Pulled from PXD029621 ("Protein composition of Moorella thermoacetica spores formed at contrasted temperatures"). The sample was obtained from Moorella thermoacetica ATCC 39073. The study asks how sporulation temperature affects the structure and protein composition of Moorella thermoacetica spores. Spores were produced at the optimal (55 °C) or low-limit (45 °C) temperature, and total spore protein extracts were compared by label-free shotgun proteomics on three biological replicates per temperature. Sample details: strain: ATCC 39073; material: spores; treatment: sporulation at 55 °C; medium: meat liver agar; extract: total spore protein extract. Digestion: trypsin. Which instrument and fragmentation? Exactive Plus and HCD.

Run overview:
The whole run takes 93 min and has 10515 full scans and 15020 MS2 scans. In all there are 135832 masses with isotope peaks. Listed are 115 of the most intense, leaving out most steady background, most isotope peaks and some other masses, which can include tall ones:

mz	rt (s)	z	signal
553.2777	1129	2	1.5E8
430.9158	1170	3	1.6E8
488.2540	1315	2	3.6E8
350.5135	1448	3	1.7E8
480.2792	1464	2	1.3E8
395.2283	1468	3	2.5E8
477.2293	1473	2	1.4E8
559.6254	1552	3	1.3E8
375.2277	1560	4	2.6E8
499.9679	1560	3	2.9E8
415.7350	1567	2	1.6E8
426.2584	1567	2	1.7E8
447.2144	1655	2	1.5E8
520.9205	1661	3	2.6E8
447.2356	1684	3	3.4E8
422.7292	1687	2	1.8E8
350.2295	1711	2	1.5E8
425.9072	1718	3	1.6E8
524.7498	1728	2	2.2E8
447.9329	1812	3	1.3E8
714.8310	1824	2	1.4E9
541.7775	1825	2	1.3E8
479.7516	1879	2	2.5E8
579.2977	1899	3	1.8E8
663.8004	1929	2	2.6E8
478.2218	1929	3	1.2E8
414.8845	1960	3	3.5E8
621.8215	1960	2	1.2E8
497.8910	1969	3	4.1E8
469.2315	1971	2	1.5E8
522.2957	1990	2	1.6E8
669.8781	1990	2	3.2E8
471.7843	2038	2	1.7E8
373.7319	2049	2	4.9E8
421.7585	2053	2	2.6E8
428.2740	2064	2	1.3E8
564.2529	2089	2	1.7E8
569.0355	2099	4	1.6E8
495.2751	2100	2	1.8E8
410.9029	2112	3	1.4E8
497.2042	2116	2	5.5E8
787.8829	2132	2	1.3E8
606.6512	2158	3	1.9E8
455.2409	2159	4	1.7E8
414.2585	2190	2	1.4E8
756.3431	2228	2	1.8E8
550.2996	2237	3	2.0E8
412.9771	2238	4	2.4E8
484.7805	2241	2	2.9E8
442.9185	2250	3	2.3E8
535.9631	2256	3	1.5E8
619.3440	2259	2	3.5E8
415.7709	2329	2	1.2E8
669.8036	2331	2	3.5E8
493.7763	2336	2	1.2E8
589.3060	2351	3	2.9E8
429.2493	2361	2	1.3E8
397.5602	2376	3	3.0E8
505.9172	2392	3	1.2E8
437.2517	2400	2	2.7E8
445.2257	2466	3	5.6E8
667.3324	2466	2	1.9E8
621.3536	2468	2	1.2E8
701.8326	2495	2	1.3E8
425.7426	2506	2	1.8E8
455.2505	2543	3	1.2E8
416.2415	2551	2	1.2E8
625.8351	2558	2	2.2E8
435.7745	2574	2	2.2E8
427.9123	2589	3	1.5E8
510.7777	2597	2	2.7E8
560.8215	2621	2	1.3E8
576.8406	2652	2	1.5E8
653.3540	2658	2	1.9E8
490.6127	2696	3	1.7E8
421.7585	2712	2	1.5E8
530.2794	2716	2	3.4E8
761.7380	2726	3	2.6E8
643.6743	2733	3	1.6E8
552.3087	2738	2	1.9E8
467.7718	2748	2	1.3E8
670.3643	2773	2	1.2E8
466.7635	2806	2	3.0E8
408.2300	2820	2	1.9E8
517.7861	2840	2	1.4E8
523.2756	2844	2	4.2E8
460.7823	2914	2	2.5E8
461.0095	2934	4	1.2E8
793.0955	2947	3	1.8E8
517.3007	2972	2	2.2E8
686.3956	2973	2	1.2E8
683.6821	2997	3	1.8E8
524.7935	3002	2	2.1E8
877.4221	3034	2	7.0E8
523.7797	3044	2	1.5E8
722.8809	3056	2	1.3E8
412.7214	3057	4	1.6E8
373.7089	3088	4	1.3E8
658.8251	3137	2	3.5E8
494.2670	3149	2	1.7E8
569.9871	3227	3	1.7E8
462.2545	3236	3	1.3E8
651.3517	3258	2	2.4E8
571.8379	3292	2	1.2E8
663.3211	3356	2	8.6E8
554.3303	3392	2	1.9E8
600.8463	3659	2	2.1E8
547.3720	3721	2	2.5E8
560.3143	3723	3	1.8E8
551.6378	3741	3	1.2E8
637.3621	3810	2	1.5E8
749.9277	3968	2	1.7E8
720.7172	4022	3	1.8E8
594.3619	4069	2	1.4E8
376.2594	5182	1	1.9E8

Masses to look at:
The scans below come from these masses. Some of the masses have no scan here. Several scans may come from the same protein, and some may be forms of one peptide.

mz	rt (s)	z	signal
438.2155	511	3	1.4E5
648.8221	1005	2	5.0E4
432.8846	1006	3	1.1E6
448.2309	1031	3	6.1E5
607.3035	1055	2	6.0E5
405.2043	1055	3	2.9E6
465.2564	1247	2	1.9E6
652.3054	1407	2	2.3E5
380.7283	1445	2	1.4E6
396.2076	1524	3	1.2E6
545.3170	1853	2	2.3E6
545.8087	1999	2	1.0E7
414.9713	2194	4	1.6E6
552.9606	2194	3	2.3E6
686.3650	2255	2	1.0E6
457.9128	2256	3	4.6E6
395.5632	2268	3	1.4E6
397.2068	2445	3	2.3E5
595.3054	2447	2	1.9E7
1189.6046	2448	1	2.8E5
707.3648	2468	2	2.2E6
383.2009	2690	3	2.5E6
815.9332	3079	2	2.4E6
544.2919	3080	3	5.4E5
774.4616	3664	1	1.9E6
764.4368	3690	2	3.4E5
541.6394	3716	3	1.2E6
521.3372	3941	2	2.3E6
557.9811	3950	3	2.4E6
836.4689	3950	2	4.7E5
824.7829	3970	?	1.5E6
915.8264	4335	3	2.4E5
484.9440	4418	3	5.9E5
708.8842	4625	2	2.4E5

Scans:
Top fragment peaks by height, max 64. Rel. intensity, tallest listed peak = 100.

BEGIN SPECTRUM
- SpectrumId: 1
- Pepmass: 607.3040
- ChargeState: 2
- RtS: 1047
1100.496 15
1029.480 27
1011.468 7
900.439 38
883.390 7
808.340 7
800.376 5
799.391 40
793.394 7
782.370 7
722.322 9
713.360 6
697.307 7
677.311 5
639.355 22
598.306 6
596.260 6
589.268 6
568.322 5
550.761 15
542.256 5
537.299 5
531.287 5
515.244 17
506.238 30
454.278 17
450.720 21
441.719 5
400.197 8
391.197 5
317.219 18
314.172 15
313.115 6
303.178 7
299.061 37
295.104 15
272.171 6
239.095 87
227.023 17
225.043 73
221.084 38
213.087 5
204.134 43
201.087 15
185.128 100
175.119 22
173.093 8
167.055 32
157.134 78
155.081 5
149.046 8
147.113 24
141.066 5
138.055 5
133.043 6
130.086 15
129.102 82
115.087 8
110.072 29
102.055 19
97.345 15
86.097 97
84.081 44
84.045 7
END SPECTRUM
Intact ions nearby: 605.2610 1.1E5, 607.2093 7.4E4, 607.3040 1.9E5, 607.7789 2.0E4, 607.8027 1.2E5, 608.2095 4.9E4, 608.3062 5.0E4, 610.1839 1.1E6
Peaks accounted for: y1 +K 147.113; y2 +G 204.134; y3 +L 317.219; y4 +H 454.278; y5 +N 568.322; y6 +A 639.355; y7 +C[+57.0215] 799.391; y7 2+ 400.197; y8 +T 900.439; y8 2+ 450.720; y9 +E 1029.480; y9 2+ 515.244; y10 2+ +A 550.761; b2 +LA 185.128; b3 +E 314.172; y1-H2O 129.102; y1-NH3 130.086; y7-NH3 782.370; y8-H2O 2+ 441.719; y9-H2O 1011.468; y9-H2O 2+ 506.238; a2 157.134; int AE-CO 173.093; int AE 201.087; immonium E-H2O 84.045; immonium K-NH3 84.081; immonium L/I 86.097; immonium E 102.055; immonium H 110.072; immonium C(cam) 133.043
ID: LAETC[+57.0215]ANHLGK
Assignment confidence: almost certain, 99%
Not ruled out: none
From: Single-stranded DNA-binding protein (Moth_0129, Q2RM71)

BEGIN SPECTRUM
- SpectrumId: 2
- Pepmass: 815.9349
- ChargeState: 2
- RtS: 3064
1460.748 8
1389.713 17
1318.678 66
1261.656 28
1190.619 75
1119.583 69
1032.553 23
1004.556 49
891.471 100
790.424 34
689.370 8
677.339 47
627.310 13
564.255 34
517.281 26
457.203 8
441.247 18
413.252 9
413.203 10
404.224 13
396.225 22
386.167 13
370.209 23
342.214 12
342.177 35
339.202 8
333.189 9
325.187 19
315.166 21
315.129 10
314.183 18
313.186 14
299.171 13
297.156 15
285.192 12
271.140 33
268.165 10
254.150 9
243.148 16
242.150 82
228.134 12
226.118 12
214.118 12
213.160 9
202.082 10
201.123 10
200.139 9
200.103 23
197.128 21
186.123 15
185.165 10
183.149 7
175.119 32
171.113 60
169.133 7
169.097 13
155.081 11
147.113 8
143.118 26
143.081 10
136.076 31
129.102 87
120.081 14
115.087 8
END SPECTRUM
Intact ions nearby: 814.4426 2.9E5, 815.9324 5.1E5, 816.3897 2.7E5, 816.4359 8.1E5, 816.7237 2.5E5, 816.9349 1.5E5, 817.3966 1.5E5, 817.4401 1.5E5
Peaks accounted for: y1 +R 175.119; y3 +GT 333.189; y4 +A 404.224; y5 +C[+57.0215] 564.255; y6 +I 677.339; y7 +I 790.424; y8 +T 891.471; y9 +I 1004.556; y10 +D 1119.583; y11 +A 1190.619; y12 +A 1261.656; y13 +G 1318.678; y14 +A 1389.713; y15 +A 1460.748; b2 +VA 171.113; b3 +A 242.150; b4 +A 313.186; b5 +G 370.209; b6 +A 441.247; b8 +AD 627.310; a2 143.118; a4 285.192; a5 342.214; a6 413.252; int AA-CO 115.087; int AA 143.081; int AAG 200.103; int AAA 214.118; int AAAG 271.140; int GAAD 315.129
ID: VAAAGAADITIIC[+57.0215]AGTR
Assignment confidence: almost certain, 99%
Not ruled out: none
From: Probable 2-phosphosulfolactate phosphatase (comB, Q2RM81)

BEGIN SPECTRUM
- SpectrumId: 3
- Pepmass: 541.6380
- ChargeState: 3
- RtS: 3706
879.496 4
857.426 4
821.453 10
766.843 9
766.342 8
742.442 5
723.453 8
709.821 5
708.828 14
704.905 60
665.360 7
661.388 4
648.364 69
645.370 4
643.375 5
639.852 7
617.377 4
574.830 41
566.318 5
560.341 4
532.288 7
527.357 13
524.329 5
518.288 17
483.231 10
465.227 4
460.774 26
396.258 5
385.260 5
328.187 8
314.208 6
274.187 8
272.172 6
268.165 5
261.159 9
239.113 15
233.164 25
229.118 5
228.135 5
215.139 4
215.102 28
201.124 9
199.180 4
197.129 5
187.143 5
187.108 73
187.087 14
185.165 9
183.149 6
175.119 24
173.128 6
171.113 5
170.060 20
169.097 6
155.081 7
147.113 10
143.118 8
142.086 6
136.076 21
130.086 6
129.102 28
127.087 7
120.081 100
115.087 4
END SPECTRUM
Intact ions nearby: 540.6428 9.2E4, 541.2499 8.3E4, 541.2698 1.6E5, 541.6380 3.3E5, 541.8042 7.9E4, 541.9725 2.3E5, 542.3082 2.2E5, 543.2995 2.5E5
Peaks accounted for: y1 +R 175.119; y2 +P 272.172; y7 2+ 460.774; y8 2+ +D 518.288; y9 2+ +I 574.830; y10 2+ +F 648.364; y11 2+ +L 704.905; b2 +DV 215.102; b3 +L 328.187; y4-NH3 524.329; y5-NH3 661.388; y9-NH3 2+ 566.318; y10-NH3 2+ 639.852; a2 187.108; int ID-CO 201.124; int ID 229.118; int LF-CO 233.164; int LF 261.159; immonium F 120.081
ID: DVLFIDEIHRLPR
Assignment confidence: almost certain, 99%
Not ruled out: none
From: Holliday junction branch migration complex subunit RuvB (ruvB, Q2RHT7)

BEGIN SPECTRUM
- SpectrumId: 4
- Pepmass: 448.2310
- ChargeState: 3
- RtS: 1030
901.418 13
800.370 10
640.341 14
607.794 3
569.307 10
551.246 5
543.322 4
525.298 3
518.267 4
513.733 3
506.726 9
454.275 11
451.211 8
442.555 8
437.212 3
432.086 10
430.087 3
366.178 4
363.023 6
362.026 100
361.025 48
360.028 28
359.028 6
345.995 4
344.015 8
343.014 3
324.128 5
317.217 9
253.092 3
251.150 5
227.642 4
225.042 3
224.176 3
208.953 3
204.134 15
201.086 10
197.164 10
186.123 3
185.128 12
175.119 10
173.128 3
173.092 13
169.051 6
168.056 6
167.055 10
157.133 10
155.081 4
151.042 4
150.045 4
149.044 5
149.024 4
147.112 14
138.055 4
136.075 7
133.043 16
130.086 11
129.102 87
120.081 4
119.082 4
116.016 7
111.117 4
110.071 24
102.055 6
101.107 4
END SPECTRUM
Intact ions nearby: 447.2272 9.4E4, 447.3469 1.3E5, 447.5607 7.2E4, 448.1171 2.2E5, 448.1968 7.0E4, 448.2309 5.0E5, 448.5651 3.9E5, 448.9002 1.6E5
Compared with scan 1, this peptide measures about 129.08 Da heavier. Shared peaks include scan 1's y1, y2, y3 and y4.
Peaks accounted for: y1 +K 147.112; y2 +G 204.134; y3 +L 317.217; y4 +H 454.275; y4 2+ 227.642; y5 +N[+0.9840] 569.307; y6 +A 640.341; y7 +C[+57.0215] 800.370; y8 +T 901.418; y8 2+ 451.211; y10 2+ +AE 551.246; y11 2+ +L 607.794; b9 2+ 513.733; y1-H2O 129.102; y1-NH3 130.086; y2-H2O 186.123; y9-H2O 2+ 506.726; b2-H2O 224.176; b5-H2O 525.298; a1 101.107; p-NH3 3+ 442.555; int AN[+0.9840]H 324.128; int N[+0.9840]HL 366.178; int AN[+0.9840]HL 437.212; immonium E 102.055; immonium H 110.071; immonium C(cam) 133.043
ID: KLAETC[+57.0215]AN[+0.9840]HLGK
Assignment confidence: almost certain, 99%
Not ruled out: none
From: Single-stranded DNA-binding protein (Moth_0129, Q2RM71)

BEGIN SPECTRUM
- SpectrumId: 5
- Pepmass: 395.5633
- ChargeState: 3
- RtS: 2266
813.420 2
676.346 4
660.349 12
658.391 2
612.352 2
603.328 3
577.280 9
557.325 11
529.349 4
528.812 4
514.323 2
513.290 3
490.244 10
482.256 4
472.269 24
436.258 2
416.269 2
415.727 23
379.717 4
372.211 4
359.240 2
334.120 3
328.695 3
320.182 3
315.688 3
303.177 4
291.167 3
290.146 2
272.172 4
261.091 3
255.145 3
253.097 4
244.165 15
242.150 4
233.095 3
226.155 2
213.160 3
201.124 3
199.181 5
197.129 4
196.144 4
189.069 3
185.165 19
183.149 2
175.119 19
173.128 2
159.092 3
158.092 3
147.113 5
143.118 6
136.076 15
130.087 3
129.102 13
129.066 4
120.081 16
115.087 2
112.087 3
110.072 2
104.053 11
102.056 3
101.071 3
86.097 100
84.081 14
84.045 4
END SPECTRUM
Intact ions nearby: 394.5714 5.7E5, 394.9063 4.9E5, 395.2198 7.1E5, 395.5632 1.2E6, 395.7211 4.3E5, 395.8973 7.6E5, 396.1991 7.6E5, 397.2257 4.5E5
Peaks accounted for: y1 +R 175.119; y2 +D 290.146; y5 2+ +PLR 328.695; y6 2+ +S 372.211; y7 2+ +S 415.727; y8 2+ +L 472.269; y9 2+ +L 528.812; y10 2+ +G 557.325; b2 +AG 129.066; b3 +L 242.150; y1-NH3 158.092; y5-NH3 2+ 320.182; y7-NH3 813.420; a2 101.071; int LS-CO 173.128; int LS 201.124; immonium L/I 86.097; immonium R-NH3 112.087
ID: AGLLSSPLRDR
Assignment confidence: almost certain, 99%
Not ruled out: none
From: Holliday junction branch migration complex subunit RuvB (ruvB, Q2RHT7)

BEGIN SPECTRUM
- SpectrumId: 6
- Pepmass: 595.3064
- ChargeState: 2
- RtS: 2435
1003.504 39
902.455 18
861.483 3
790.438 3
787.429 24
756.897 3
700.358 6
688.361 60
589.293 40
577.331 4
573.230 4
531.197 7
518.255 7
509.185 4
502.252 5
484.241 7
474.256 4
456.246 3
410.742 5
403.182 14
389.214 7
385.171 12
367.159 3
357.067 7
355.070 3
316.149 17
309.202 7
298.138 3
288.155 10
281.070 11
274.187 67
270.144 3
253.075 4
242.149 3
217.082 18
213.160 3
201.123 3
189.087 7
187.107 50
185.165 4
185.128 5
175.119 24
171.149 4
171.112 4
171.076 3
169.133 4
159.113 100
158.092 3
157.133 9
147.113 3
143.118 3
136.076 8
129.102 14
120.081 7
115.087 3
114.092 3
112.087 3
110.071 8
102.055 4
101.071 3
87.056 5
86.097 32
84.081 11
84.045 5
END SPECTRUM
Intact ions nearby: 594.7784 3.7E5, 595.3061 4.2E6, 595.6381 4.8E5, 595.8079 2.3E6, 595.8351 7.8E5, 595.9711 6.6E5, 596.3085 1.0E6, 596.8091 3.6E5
Peaks accounted for: y1 +R 175.119; y2 +V 274.187; y3 +D 389.214; y4 +E 518.255; y5 +A 589.293; y6 +V 688.361; y7 +V 787.429; y8 +D 902.455; y9 +T 1003.504; b2 +SV 187.107; b3 +T 288.155; b4 +D 403.182; b5 +V 502.252; y1-NH3 158.092; b3-H2O 270.144; b4-H2O 385.171; b5-H2O 484.241; a2 159.113; a5 474.256; int VA-CO 143.118; int VA 171.112; int TD-CO 189.087; int VT 201.123; int TD 217.082; int VTD-H2O 298.138; int VTD 316.149; immonium E-H2O 84.045; immonium E 102.055; immonium R-NH3 112.087
ID: SVTDVVAEDVR
Assignment confidence: almost certain, 99%
Not ruled out: none
From: Single-stranded DNA-binding protein (Moth_0129, Q2RM71)

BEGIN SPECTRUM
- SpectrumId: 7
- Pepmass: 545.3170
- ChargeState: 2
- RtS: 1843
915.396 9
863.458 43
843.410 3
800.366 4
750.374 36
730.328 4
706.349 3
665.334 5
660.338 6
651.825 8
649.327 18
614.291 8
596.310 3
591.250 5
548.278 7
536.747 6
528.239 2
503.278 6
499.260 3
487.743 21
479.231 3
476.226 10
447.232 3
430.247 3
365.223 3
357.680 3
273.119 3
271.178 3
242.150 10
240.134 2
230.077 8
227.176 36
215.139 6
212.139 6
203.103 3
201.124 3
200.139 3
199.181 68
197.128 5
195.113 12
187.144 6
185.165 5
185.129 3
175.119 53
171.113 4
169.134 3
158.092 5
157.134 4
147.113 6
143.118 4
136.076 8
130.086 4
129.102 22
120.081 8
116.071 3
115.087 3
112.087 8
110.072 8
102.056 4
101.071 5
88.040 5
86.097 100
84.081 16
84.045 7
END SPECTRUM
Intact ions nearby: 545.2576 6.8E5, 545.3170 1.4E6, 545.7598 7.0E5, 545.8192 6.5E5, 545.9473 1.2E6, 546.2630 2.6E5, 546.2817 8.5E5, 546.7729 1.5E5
Peaks accounted for: y1 +R 175.119; y4 +NGT 447.232; y5 +T 548.278; y6 +T 649.327; y7 +T 750.374; y8 +I 863.458; b2 +LI 227.176; y1-NH3 158.092; a2 199.181; int IT-CO 187.144; int IT-H2O 197.128; int TT 203.103; int IT 215.139; int TNG 273.119; immonium L/I 86.097; immonium R-NH3 112.087
ID: LIITTTNGTR
Assignment confidence: almost certain, 99%
Not ruled out: none
From: Probable 2-phosphosulfolactate phosphatase (comB, Q2RM81)

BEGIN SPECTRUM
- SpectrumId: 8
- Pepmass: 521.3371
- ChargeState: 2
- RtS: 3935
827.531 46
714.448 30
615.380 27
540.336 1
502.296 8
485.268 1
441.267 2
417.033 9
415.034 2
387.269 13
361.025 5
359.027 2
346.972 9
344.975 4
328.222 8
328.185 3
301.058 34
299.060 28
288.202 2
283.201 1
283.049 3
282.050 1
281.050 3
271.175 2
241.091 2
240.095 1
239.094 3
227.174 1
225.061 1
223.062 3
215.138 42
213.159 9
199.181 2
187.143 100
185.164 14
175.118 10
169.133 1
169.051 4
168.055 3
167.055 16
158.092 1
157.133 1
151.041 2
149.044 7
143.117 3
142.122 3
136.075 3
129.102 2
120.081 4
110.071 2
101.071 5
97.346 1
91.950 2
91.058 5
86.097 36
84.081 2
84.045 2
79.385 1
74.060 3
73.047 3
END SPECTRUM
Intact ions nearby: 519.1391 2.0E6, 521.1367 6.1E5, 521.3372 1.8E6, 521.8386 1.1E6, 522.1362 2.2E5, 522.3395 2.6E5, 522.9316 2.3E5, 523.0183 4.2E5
Peaks accounted for: y1 +R 175.118; y2 +L 288.202; y3 +V 387.269; y4 +D 502.296; y5 +I 615.380; y6 +V 714.448; y7 +I 827.531; b2 +TI 215.138; b3 +I 328.222; y1-NH3 158.092; y2-NH3 271.175; y4-NH3 485.268; a1 74.060; a2 187.143; int IV-CO 185.164; int II-CO 199.181; int IV 213.159; int II 227.174; int VID 328.185; int IVID 441.267; immonium L/I 86.097
ID: TIIVIDVLR
Assignment confidence: almost certain, 99%
Not ruled out: none
From: Probable 2-phosphosulfolactate phosphatase (comB, Q2RM81)

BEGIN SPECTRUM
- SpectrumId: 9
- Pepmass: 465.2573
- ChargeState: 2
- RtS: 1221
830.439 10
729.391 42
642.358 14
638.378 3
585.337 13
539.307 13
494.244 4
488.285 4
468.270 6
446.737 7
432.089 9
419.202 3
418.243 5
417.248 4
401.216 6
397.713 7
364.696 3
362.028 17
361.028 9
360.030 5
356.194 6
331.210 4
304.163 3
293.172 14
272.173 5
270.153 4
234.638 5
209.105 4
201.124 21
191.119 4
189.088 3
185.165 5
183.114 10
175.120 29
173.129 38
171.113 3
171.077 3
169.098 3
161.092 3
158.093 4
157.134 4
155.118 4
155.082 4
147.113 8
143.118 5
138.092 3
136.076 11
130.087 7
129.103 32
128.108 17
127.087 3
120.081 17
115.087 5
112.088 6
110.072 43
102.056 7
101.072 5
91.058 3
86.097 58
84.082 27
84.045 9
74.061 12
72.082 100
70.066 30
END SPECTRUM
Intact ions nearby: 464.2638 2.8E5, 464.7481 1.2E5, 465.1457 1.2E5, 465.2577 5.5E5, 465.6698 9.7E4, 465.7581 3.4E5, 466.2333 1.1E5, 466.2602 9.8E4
Peaks accounted for: y1 +R 175.120; y2 +E 304.163; y3 +L 417.248; y4 +A 488.285; y5 +P 585.337; y5 2+ 293.172; y6 +G 642.358; y7 +S 729.391; y8 +T 830.439; b2 +VT 201.124; y1-NH3 158.093; y7-H2O 2+ 356.194; b2-H2O 183.114; a2 173.129; int GP-CO 127.087; int GP 155.082; int TS-CO 161.092; int PA 169.098; int TS-H2O 171.077; int TS 189.088; immonium P 70.066; immonium V 72.082; immonium T 74.061; immonium E-H2O 84.045; immonium L/I 86.097; immonium E 102.056; immonium R-NH3 112.088
ID: VTSGPALER
Assignment confidence: almost certain, 99%
Not ruled out: none
From: Holliday junction branch migration complex subunit RuvB (ruvB, Q2RHT7)

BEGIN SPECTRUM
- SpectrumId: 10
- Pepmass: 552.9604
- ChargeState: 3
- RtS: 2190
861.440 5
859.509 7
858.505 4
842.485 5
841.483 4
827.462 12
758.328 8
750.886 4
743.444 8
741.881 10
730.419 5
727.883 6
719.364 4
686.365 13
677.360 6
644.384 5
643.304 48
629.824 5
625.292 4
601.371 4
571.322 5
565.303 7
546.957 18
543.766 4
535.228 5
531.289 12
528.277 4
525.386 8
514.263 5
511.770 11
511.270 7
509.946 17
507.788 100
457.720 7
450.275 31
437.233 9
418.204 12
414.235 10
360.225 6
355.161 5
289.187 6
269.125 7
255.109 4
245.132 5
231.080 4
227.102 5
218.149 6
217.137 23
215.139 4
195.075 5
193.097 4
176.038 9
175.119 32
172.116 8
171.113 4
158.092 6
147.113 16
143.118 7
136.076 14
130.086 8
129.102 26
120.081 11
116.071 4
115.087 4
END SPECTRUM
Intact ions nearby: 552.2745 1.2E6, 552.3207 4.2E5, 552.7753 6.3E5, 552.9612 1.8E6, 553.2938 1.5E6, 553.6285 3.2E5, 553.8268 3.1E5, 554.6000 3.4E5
Peaks accounted for: y1 +R 175.119; y4 +GGE 418.204; y5 +L 531.289; y7 +VL 743.444; y8 2+ +R 450.275; y9 2+ +D 507.788; y10 2+ +D 565.303; y11 2+ +E 629.824; y12 2+ +L 686.365; y13 3+ +R 509.946; b4 528.277; b5 +D 643.304; b6 +D 758.328; b7 2+ +R 457.720; b12 2+ 677.360; b13 2+ +E 741.881; y1-NH3 158.092; y5-NH3 514.263; b2-NH3 269.125; b5-H2O 625.292; p-H2O 3+ 546.957; int LG-CO 143.118; int LG 171.113
ID: ERLEDDRVLLGGER
Assignment confidence: almost certain, 99%
Not ruled out: none
From: Probable 2-phosphosulfolactate phosphatase (comB, Q2RM81)

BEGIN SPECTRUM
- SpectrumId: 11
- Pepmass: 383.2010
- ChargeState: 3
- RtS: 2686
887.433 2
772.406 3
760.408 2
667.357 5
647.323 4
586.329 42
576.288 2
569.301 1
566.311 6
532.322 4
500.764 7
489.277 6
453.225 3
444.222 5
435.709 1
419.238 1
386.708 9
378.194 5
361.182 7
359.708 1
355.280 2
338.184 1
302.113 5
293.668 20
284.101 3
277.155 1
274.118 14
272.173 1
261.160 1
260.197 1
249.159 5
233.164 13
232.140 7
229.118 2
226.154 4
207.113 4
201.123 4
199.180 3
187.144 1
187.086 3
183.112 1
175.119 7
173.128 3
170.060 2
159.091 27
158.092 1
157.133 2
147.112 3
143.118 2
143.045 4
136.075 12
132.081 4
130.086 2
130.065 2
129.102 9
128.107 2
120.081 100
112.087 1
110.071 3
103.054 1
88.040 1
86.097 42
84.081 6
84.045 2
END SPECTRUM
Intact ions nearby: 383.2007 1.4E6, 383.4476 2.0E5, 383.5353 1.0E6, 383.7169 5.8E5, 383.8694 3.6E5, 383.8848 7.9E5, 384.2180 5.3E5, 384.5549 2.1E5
Peaks accounted for: y1 +R 175.119; y2 +G 232.140; y3 +E 361.182; y4 +K 489.277; y5 +P 586.329; y5 2+ 293.668; y6 +W 772.406; y6 2+ 386.708; y7 +D 887.433; y7 2+ 444.222; y8 2+ +L 500.764; b2 +FL 261.160; y1-NH3 158.092; y5-NH3 569.301; y6-NH3 2+ 378.194; y7-NH3 2+ 435.709; a2 233.164; int LD-CO 201.123; int PK 226.154; int LD 229.118; int DW-CO 274.118; int DW 302.113; immonium E-H2O 84.045; immonium K-NH3 84.081; immonium L/I 86.097; immonium D 88.040; immonium R-NH3 112.087; immonium F 120.081; immonium W 159.091
ID: FLDWPKEGR
Assignment confidence: almost certain, 99%
Not ruled out: none
From: Single-stranded DNA-binding protein (Moth_0129, Q2RM71)

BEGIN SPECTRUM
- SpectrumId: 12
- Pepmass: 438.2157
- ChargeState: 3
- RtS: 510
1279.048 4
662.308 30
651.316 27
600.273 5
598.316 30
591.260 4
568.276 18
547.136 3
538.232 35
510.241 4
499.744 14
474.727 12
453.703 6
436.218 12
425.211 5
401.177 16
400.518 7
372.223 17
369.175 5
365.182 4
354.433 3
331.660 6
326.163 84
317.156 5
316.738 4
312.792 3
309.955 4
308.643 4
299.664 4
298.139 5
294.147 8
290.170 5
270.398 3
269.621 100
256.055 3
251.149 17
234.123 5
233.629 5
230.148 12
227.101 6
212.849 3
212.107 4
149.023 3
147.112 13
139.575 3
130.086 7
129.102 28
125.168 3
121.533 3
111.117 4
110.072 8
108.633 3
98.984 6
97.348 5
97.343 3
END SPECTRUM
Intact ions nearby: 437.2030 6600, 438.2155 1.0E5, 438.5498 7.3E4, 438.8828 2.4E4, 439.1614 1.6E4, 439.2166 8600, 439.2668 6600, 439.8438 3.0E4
Peaks accounted for: y1 +K 147.112; y2 +M[+15.9949] 294.147; y3 +A 365.182; y4 +A 436.218; y6 +PE 662.308; y6 2+ 331.660; y10 2+ 600.273; y10 3+ 400.518; b2 +LH 251.149; b5 +RED 651.316; b5 2+ 326.163; b8 2+ +PEA 474.727; b9 2+ +A 510.241; y1-H2O 129.102; y1-NH3 130.086; y2-CH4SO 230.148; y4-CH4SO 372.223; y6-CH4SO 598.316; y10-CH4SO 2+ 568.276; y10-H2O 2+ 591.260; b5-H2O 2+ 317.156; int PEA 298.139; int PEAA 369.175; int RED 401.177; int HRED 538.232; immonium H 110.072
ID: LHREDPEAAM[+15.9949]K
Assignment confidence: almost certain, 99%
Not ruled out: none
From: Probable 2-phosphosulfolactate phosphatase (comB, Q2RM81)

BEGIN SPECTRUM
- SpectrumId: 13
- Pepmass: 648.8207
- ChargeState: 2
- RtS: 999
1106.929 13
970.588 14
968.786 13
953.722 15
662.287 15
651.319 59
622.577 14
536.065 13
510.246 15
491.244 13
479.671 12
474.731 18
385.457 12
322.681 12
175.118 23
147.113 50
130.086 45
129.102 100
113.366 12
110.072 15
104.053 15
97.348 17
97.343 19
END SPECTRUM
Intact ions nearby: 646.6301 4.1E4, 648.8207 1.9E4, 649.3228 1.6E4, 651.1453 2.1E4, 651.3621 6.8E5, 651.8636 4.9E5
Compared with scan 12, the neutral mass is about 16.00 Da lighter. The peaks in common include scan 12's b5, b8 2+, b9 2+ and y1.
Peaks accounted for: y1 +K 147.113; b5 651.319; b8 2+ +PEA 474.731; b9 2+ +A 510.246; y1-H2O 129.102; y1-NH3 130.086; immonium M 104.053; immonium H 110.072
ID: LHREDPEAAMK
Assignment confidence: highly likely, 90%
Not ruled out: none
From: Probable 2-phosphosulfolactate phosphatase (comB, Q2RM81)

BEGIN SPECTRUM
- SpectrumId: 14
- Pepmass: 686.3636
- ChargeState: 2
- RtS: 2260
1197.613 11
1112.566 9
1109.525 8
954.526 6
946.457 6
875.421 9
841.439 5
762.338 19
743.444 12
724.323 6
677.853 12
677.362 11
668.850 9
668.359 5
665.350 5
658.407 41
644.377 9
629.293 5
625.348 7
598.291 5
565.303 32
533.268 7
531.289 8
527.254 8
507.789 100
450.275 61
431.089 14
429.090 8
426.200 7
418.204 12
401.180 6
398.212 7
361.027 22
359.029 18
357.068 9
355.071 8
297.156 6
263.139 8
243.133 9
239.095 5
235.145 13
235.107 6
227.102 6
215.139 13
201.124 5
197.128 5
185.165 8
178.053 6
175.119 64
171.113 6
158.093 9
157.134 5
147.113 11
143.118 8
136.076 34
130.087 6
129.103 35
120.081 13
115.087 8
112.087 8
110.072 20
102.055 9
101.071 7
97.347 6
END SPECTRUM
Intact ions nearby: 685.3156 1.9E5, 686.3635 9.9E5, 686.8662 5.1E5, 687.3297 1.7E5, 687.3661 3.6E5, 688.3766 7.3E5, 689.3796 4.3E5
Against scan 10, the neutral mass is about 285.15 Da lighter. Recurring here: that scan's y1, y4, y5, y7, y8 2+, y9 2+ and y10 2+. Shifted by that mass: scan 10's b4 to 243.133 (b2 here).
Peaks accounted for: y1 +R 175.119; y4 +GGE 418.204; y5 +L 531.289; y6 +L 644.377; y7 +V 743.444; y8 2+ +R 450.275; y9 2+ +D 507.789; y10 2+ +D 565.303; b2 +LE 243.133; b5 +DDR 629.293; b7 +VL 841.439; b8 +L 954.526; b11 +GGE 1197.613; y1-NH3 158.093; y4-NH3 401.180; y10-NH3 1112.566; a2 215.139; p-H2O 2+ 677.362; p-NH3 2+ 677.853; int LG-CO 143.118; int LG 171.113; immonium E 102.055; immonium R-NH3 112.087
ID: LEDDRVLLGGER
Assignment confidence: almost certain, 99%
Not ruled out: none
From: Probable 2-phosphosulfolactate phosphatase (comB, Q2RM81)

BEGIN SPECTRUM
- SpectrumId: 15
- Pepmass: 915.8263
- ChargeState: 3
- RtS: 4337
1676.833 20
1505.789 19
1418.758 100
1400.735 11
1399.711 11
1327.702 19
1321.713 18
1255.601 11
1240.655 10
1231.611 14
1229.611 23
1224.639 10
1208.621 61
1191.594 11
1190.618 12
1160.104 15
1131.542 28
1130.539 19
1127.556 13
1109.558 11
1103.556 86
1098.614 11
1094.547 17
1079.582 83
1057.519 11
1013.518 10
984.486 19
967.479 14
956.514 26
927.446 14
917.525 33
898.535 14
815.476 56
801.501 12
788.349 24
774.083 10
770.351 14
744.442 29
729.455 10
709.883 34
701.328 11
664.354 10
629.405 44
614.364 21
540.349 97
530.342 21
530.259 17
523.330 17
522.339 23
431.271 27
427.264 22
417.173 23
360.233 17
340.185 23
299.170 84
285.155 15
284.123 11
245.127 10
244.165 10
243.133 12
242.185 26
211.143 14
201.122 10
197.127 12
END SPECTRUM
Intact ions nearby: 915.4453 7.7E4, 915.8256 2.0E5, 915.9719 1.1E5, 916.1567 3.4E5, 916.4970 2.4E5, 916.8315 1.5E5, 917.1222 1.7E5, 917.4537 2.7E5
Peaks accounted for: y3 +GKR 360.233; y4 +A 431.271; y5 +V 530.342; y6 +V 629.405; y7 +D 744.442; y8 +A 815.476; y10 +YT 1079.582; y11 +E 1208.621; y12 +L 1321.713; y13 +P 1418.758; y13 2+ 709.883; y14 +S 1505.789; y16 +GN 1676.833; y21 2+ 1103.556; y22 2+ +I 1160.104; b3 +NAL 299.170; b4 +K 427.264; b5 +I 540.349; b9 956.514; b12 +LGN 1240.655; b13 +S 1327.702; b13 2+ 664.354; y11-H2O 1190.618; y11-NH3 1191.594; y13-H2O 1400.735; y21-H2O 2+ 1094.547; b5-H2O 522.339; b5-NH3 523.330; int IP 211.143; int LK 242.185; int LE 243.133; int PLE 340.185; int PGFD 417.173; int PGFDL 530.259
ID: NALKIPGFDLGNSPLEYTADVVAGKR
Assignment confidence: almost certain, 99%
Not ruled out: none
From: Probable 2-phosphosulfolactate phosphatase (comB, Q2RM81)
Likely also present: AVNFGIVYGISDYGLSR [z=2] - b3 285.155; y9 967.479; y10 1130.539; y11 1229.611; y13 1399.711

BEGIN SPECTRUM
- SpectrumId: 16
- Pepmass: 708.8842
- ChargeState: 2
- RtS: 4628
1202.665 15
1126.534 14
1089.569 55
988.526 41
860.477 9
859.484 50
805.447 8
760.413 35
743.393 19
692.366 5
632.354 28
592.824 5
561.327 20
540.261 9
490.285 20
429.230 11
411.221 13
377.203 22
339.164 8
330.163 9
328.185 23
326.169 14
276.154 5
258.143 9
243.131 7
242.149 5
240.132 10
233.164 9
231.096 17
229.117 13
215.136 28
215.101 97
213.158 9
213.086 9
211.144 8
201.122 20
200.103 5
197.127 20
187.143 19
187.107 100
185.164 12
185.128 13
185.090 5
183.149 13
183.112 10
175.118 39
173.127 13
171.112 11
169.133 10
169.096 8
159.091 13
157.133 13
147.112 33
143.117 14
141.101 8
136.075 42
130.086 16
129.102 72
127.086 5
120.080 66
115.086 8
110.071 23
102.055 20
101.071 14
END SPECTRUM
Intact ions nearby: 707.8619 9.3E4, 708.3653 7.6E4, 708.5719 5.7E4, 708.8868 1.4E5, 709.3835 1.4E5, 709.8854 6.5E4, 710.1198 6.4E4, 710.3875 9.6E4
Peaks accounted for: y1 +K 147.112; y2 +E 276.154; y3 +T 377.203; y4 +L 490.285; y5 +A 561.327; y6 +A 632.354; y7 +Q 760.413; y8 +V 859.484; y9 +E 988.526; y10 +T 1089.569; y11 +L 1202.665; b2 +DV 215.101; b3 +L 328.185; b4 +T 429.230; y1-H2O 129.102; y1-NH3 130.086; y2-H2O 258.143; y7-NH3 743.393; y11-H2O 2+ 592.824; b4-H2O 411.221; b5-H2O 540.261; a2 187.107; int AL-CO 157.133; int AL 185.128; int VL-CO 185.164; int LT-CO 187.143; int LT-H2O 197.127; int QA 200.103; int EV-CO 201.122; int TE-H2O 213.086; int VL 213.158; int LT 215.136; int EV 229.117; int TE 231.096; int TEV 330.163; immonium Q 101.071; immonium E 102.055
ID: DVLTEVQAALTEK
Assignment confidence: almost certain, 99%
Not ruled out: none
From: UPF0297 protein Moth_1643 (Moth_1643, Q2RHZ4)

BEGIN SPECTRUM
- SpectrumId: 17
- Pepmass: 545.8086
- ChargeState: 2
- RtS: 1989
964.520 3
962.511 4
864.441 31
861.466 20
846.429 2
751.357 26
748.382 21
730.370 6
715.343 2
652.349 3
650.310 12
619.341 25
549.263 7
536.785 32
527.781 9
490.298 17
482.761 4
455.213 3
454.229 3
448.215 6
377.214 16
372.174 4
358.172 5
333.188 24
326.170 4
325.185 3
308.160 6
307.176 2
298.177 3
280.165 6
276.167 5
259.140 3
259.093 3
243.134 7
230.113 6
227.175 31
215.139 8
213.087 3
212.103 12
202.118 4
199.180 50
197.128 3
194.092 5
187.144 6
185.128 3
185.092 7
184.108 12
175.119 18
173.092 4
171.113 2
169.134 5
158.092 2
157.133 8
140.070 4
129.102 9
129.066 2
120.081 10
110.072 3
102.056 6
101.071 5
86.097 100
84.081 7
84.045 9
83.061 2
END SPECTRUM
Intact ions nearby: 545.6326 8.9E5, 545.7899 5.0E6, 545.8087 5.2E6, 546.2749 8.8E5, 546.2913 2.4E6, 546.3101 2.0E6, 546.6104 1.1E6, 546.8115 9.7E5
Relative to scan 7, this peptide measures about 0.98 Da heavier. Shared peaks include that scan's b2 and y1. Shifted by that mass: that scan's y4 to 448.215, y5 to 549.263, y6 to 650.310, y7 to 751.357, y8 to 864.441.
Peaks accounted for: y1 +R 175.119; y2 +T 276.167; y3 +G 333.188; y4 +N[+0.9840] 448.215; y5 +T 549.263; y6 +T 650.310; y7 +T 751.357; y8 +I 864.441; b2 +LI 227.175; y1-NH3 158.092; y2-NH3 259.140; y8-H2O 846.429; a2 199.180; int IT-CO 187.144; int IT-H2O 197.128; int IT 215.139; immonium L/I 86.097
ID: LIITTTN[+0.9840]GTR
Assignment confidence: almost certain, 99%
Not ruled out: none
From: Probable 2-phosphosulfolactate phosphatase (comB, Q2RM81)

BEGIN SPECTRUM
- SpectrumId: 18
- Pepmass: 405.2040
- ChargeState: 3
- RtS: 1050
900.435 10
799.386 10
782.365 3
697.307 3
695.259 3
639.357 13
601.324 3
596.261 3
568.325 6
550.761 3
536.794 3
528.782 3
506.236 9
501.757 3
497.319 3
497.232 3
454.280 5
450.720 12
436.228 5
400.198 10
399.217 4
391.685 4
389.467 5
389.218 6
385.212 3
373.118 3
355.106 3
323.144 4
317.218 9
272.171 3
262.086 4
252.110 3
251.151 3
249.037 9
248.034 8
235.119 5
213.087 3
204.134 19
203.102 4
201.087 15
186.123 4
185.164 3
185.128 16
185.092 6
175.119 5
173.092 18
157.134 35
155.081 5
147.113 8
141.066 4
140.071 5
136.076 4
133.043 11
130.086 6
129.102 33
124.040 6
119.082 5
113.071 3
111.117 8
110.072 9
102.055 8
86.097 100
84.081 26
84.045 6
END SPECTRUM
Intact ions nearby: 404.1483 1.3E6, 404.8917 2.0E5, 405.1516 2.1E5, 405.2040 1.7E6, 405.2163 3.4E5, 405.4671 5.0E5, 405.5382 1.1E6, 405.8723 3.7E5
The same neutral mass as scan 1, at another charge and at about the same time. Shared peaks include scan 1's y4, y5, y6, y7, y7 2+, y8, y8 2+ and y10 2+.
Peaks accounted for: y1 +K 147.113; y2 +G 204.134; y3 +L 317.218; y4 +H 454.280; y5 +N 568.325; y6 +A 639.357; y7 +C[+57.0215] 799.386; y7 2+ 400.198; y8 +T 900.435; y8 2+ 450.720; y10 2+ +AE 550.761; b2 +LA 185.128; y1-H2O 129.102; y1-NH3 130.086; y2-H2O 186.123; y7-NH3 782.365; y7-NH3 2+ 391.685; y9-H2O 2+ 506.236; a2 157.134; int AE-CO 173.092; int AE 201.087; int HL 251.151; int NH 252.110; int TC[+57.0215] 262.086; int ANH 323.144; int ANHL 436.228; immonium E-H2O 84.045; immonium K-NH3 84.081; immonium L/I 86.097; immonium E 102.055; immonium H 110.072; immonium C(cam) 133.043
ID: LAETC[+57.0215]ANHLGK
Assignment confidence: almost certain, 99%
Not ruled out: none
From: Single-stranded DNA-binding protein (Moth_0129, Q2RM71)

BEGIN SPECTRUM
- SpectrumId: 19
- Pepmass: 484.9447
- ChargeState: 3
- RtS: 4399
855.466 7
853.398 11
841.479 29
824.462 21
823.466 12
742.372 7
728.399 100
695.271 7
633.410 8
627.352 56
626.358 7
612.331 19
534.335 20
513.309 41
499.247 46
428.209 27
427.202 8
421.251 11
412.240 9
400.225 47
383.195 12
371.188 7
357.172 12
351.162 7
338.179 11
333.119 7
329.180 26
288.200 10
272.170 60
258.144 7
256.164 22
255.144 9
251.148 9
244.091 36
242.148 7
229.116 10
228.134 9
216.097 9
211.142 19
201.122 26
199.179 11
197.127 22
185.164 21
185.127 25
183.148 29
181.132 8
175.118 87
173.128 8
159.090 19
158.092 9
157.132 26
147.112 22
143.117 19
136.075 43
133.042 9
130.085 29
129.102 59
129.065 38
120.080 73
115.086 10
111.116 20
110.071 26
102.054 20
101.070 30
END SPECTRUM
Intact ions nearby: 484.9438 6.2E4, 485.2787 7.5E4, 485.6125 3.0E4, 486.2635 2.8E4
Peaks accounted for: y1 +R 175.118; y2 +P 272.170; y3 +Q 400.225; y4 +L 513.309; y5 +N 627.352; y6 +T 728.399; y7 +L 841.479; y7 2+ 421.251; b2 +AG 129.065; b3 +D 244.091; b4 +L 357.172; b5 +A 428.209; b6 +A 499.247; b7 +I 612.331; y1-NH3 158.092; y2-NH3 255.144; y3-NH3 383.195; y7-H2O 823.466; y7-NH3 824.462; y7-H2O 2+ 412.240; a2 101.070; a3 216.097; a4 329.180; int LA-CO 157.132; int LA 185.127; int DL-CO 201.122; int NL 228.134; int DL 229.116; int LQ 242.148; int LAA 256.164; int DLAA 371.188
ID: AGDLAAILTNLQPR
Assignment confidence: almost certain, 99%
Not ruled out: none
From: Holliday junction branch migration complex subunit RuvB (ruvB, Q2RHT7)

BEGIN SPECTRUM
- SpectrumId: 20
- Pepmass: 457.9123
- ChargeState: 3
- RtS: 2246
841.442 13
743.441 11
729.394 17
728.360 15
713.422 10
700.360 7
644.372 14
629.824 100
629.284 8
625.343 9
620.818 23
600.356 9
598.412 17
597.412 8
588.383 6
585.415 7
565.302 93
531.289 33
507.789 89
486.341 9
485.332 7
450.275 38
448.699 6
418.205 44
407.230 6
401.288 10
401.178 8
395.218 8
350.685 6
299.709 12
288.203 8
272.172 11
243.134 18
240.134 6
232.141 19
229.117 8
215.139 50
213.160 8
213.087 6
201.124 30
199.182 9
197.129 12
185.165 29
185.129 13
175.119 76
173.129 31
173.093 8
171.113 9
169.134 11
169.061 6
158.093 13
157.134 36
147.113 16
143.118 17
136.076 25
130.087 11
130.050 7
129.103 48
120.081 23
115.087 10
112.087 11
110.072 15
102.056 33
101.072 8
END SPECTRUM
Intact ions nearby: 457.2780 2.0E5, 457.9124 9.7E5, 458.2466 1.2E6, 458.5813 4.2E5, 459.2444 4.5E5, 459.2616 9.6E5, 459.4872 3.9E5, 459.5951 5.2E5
Same neutral mass as scan 14, at another charge and at about the same time. Recurring here: that scan's y1, y4, y5, y6, y7, y8 2+, y9 2+ and y10 2+.
Peaks accounted for: y1 +R 175.119; y4 +GGE 418.205; y5 +L 531.289; y6 +L 644.372; y7 +V 743.441; y8 2+ +R 450.275; y9 2+ +D 507.789; y10 2+ +D 565.302; y11 2+ +E 629.824; b2 +LE 243.134; b5 +DDR 629.284; b6 +V 728.360; b7 +L 841.442; y1-NH3 158.093; y4-NH3 401.178; y11-H2O 2+ 620.818; a2 215.139; a6 700.360; int LG-CO 143.118; int LG 171.113; int VL-CO 185.165; int VL 213.160; immonium E 102.056; immonium R-NH3 112.087
ID: LEDDRVLLGGER
Assignment confidence: almost certain, 99%
Not ruled out: none
From: Probable 2-phosphosulfolactate phosphatase (comB, Q2RM81)

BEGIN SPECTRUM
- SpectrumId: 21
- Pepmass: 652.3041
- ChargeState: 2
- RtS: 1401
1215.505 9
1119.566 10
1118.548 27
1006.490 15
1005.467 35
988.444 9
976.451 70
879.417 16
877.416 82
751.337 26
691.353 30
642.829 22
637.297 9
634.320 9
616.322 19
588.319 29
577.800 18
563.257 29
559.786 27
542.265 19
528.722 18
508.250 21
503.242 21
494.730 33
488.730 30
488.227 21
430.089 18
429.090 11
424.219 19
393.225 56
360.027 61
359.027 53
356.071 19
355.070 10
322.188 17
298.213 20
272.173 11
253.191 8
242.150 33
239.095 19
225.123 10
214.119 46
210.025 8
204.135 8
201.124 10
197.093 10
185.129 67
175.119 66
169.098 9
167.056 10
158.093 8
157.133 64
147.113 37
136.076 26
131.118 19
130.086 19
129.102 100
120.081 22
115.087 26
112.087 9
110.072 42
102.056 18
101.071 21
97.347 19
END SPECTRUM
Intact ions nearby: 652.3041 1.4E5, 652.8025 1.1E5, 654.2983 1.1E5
Peaks accounted for: y1 +R 175.119; y2 +F 322.188; y3 +A 393.225; y4 +D 508.250; y5 +E 637.297; y6 +N 751.337; y8 +PQ 976.451; y8 2+ 488.730; b2 +VN 214.119; y1-NH3 158.093; b2-NH3 197.093; immonium Q 101.071; immonium E 102.056; immonium R-NH3 112.087; immonium F 120.081
ID: VNNPQNEDAFR
Assignment confidence: almost certain, 99%
Not ruled out: none
From: Trk system potassium uptake protein TrkA (Moth_1348, Q2RIS8)

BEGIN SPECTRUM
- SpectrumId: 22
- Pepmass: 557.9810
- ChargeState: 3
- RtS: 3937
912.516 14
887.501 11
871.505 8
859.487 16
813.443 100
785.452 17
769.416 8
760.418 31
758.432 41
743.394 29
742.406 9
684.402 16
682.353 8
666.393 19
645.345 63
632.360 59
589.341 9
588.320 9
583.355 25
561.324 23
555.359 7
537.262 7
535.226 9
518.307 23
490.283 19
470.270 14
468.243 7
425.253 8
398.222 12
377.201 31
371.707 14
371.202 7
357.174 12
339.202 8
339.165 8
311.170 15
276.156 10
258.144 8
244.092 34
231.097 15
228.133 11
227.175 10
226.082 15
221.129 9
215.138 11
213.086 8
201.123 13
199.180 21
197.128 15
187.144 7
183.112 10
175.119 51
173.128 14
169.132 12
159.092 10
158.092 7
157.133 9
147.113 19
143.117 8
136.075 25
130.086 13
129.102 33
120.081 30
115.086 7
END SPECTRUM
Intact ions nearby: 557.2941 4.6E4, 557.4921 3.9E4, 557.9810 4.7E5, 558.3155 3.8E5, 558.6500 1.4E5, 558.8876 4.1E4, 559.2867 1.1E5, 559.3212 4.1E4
Compared with scan 16, the neutral mass is about 255.17 Da heavier. The peaks in common include scan 16's y1, y2, y3, y4, y5, y6, y7 and y8. Moved by the same mass: scan 16's b2 to 470.270 (b4 here), b3 to 583.355 (b5 here), b4 to 684.402 (b6 here).
Peaks accounted for: y1 +K 147.113; y2 +E 276.156; y3 +T 377.201; y4 +L 490.283; y5 +A 561.324; y6 +A 632.360; y7 +Q 760.418; y8 +V 859.487; b3 +VRD 371.202; b4 +V 470.270; b5 +L 583.355; b6 +T 684.402; b7 +E 813.443; b8 +V 912.516; y1-H2O 129.102; y1-NH3 130.086; y2-H2O 258.144; y7-H2O 742.406; y7-NH3 743.394; y7-H2O 2+ 371.707; b2-NH3 2+ 120.081; b6-H2O 666.393; b7-H2O 2+ 398.222; a5 555.359; a7 785.452; int LT-CO 187.144; int LT-H2O 197.128; int TE-H2O 213.086; int LT 215.138; int VQ 228.133; int TE 231.097; int EVQ-H2O 339.165; int EVQ 357.174
ID: VRDVLTEVQAALTEK
Assignment confidence: almost certain, 99%
Not ruled out: none
From: UPF0297 protein Moth_1643 (Moth_1643, Q2RHZ4)

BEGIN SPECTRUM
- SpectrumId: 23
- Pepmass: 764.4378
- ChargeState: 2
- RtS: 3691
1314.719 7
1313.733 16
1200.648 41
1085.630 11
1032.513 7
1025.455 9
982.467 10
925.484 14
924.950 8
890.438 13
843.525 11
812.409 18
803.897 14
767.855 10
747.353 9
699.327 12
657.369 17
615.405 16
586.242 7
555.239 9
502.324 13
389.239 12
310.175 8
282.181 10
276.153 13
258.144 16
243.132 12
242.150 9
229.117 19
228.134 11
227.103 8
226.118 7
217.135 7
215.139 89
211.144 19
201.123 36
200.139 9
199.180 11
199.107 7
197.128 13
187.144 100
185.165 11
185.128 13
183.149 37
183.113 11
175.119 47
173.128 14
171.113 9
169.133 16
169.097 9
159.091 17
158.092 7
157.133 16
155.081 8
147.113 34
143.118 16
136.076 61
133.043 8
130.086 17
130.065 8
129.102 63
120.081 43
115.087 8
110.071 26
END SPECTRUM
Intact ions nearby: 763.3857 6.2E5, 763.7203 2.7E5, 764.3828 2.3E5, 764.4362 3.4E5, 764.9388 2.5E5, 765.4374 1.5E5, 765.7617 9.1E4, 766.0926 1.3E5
Peaks accounted for: y1 +K 147.113; y2 +E 276.153; y3 +I 389.239; y4 +L 502.324; y5 +L 615.405; y7 +EV 843.525; y10 +GGQ 1085.630; y11 +D 1200.648; y12 +L 1313.733; y12 2+ 657.369; b2 +TL 215.139; y1-H2O 129.102; y1-NH3 130.086; y2-H2O 258.144; b2-H2O 197.128; a2 187.144
ID: TLLDGGQEVLLIEK
Assignment confidence: almost certain, 99%
Not ruled out: none
From: Trk system potassium uptake protein TrkA (Moth_1348, Q2RIS8)

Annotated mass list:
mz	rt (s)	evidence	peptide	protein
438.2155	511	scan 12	LHREDPEAAM[+15.9949]K	comB
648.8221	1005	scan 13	LHREDPEAAMK	comB
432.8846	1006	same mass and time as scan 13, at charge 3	LHREDPEAAMK	comB
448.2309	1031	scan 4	KLAETC[+57.0215]AN[+0.9840]HLGK	Single-stranded DNA-binding protein (Q2RM71)
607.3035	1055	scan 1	LAETC[+57.0215]ANHLGK	Single-stranded DNA-binding protein (Q2RM71)
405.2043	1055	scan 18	LAETC[+57.0215]ANHLGK	Single-stranded DNA-binding protein (Q2RM71)
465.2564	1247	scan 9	VTSGPALER	ruvB
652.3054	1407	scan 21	VNNPQNEDAFR	Trk system potassium uptake protein TrkA (Q2RIS8)
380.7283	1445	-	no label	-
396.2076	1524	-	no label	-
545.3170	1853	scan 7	LIITTTNGTR	comB
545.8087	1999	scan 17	LIITTTN[+0.9840]GTR	comB
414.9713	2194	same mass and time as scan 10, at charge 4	ERLEDDRVLLGGER	comB
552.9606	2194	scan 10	ERLEDDRVLLGGER	comB
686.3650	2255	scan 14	LEDDRVLLGGER	comB
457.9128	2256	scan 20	LEDDRVLLGGER	comB
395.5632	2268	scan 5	AGLLSSPLRDR	ruvB
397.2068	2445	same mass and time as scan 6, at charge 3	SVTDVVAEDVR	Single-stranded DNA-binding protein (Q2RM71)
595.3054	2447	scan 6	SVTDVVAEDVR	Single-stranded DNA-binding protein (Q2RM71)
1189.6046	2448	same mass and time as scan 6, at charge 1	SVTDVVAEDVR	Single-stranded DNA-binding protein (Q2RM71)
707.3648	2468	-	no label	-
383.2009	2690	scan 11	FLDWPKEGR	Single-stranded DNA-binding protein (Q2RM71)
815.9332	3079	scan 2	VAAAGAADITIIC[+57.0215]AGTR	comB
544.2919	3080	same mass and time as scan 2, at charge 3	VAAAGAADITIIC[+57.0215]AGTR	comB
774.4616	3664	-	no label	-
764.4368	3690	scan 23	TLLDGGQEVLLIEK	Trk system potassium uptake protein TrkA (Q2RIS8)
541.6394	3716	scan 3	DVLFIDEIHRLPR	ruvB
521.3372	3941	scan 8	TIIVIDVLR	comB
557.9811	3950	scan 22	VRDVLTEVQAALTEK	Moth_1643
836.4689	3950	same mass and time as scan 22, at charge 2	VRDVLTEVQAALTEK	Moth_1643
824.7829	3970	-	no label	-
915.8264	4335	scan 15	NALKIPGFDLGNSPLEYTADVVAGKR	comB
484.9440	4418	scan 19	AGDLAAILTNLQPR	ruvB
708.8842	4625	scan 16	DVLTEVQAALTEK	Moth_1643

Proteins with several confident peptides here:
- Scans 1, 4, 6, 11 and 18: 4 peptides of Single-stranded DNA-binding protein (Moth_0129, Q2RM71). These scans cover residues 56-67 and 91-110 of its 154 residues.
- Scans 2, 7, 8, 10, 12, 13, 14, 15, 17 and 20: 7 peptides of Probable 2-phosphosulfolactate phosphatase (comB, Q2RM81). These scans cover residues 27-35, 65-114, 139-155 and 194-204 of its 249 residues.
- Scans 3, 5, 9 and 19: 4 peptides of Holliday junction branch migration complex subunit RuvB (ruvB, Q2RHT7). These scans cover residues 84-119 and 163-173 of its 336 residues.
- Scans 16 and 22: 2 peptides of UPF0297 protein Moth_1643 (Moth_1643, Q2RHZ4). These scans cover residues 21-35 of its 83 residues.
- Scans 21 and 23: 2 peptides of Trk system potassium uptake protein TrkA (Moth_1348, Q2RIS8). These scans cover residues 18-31 and 99-109 of its 220 residues.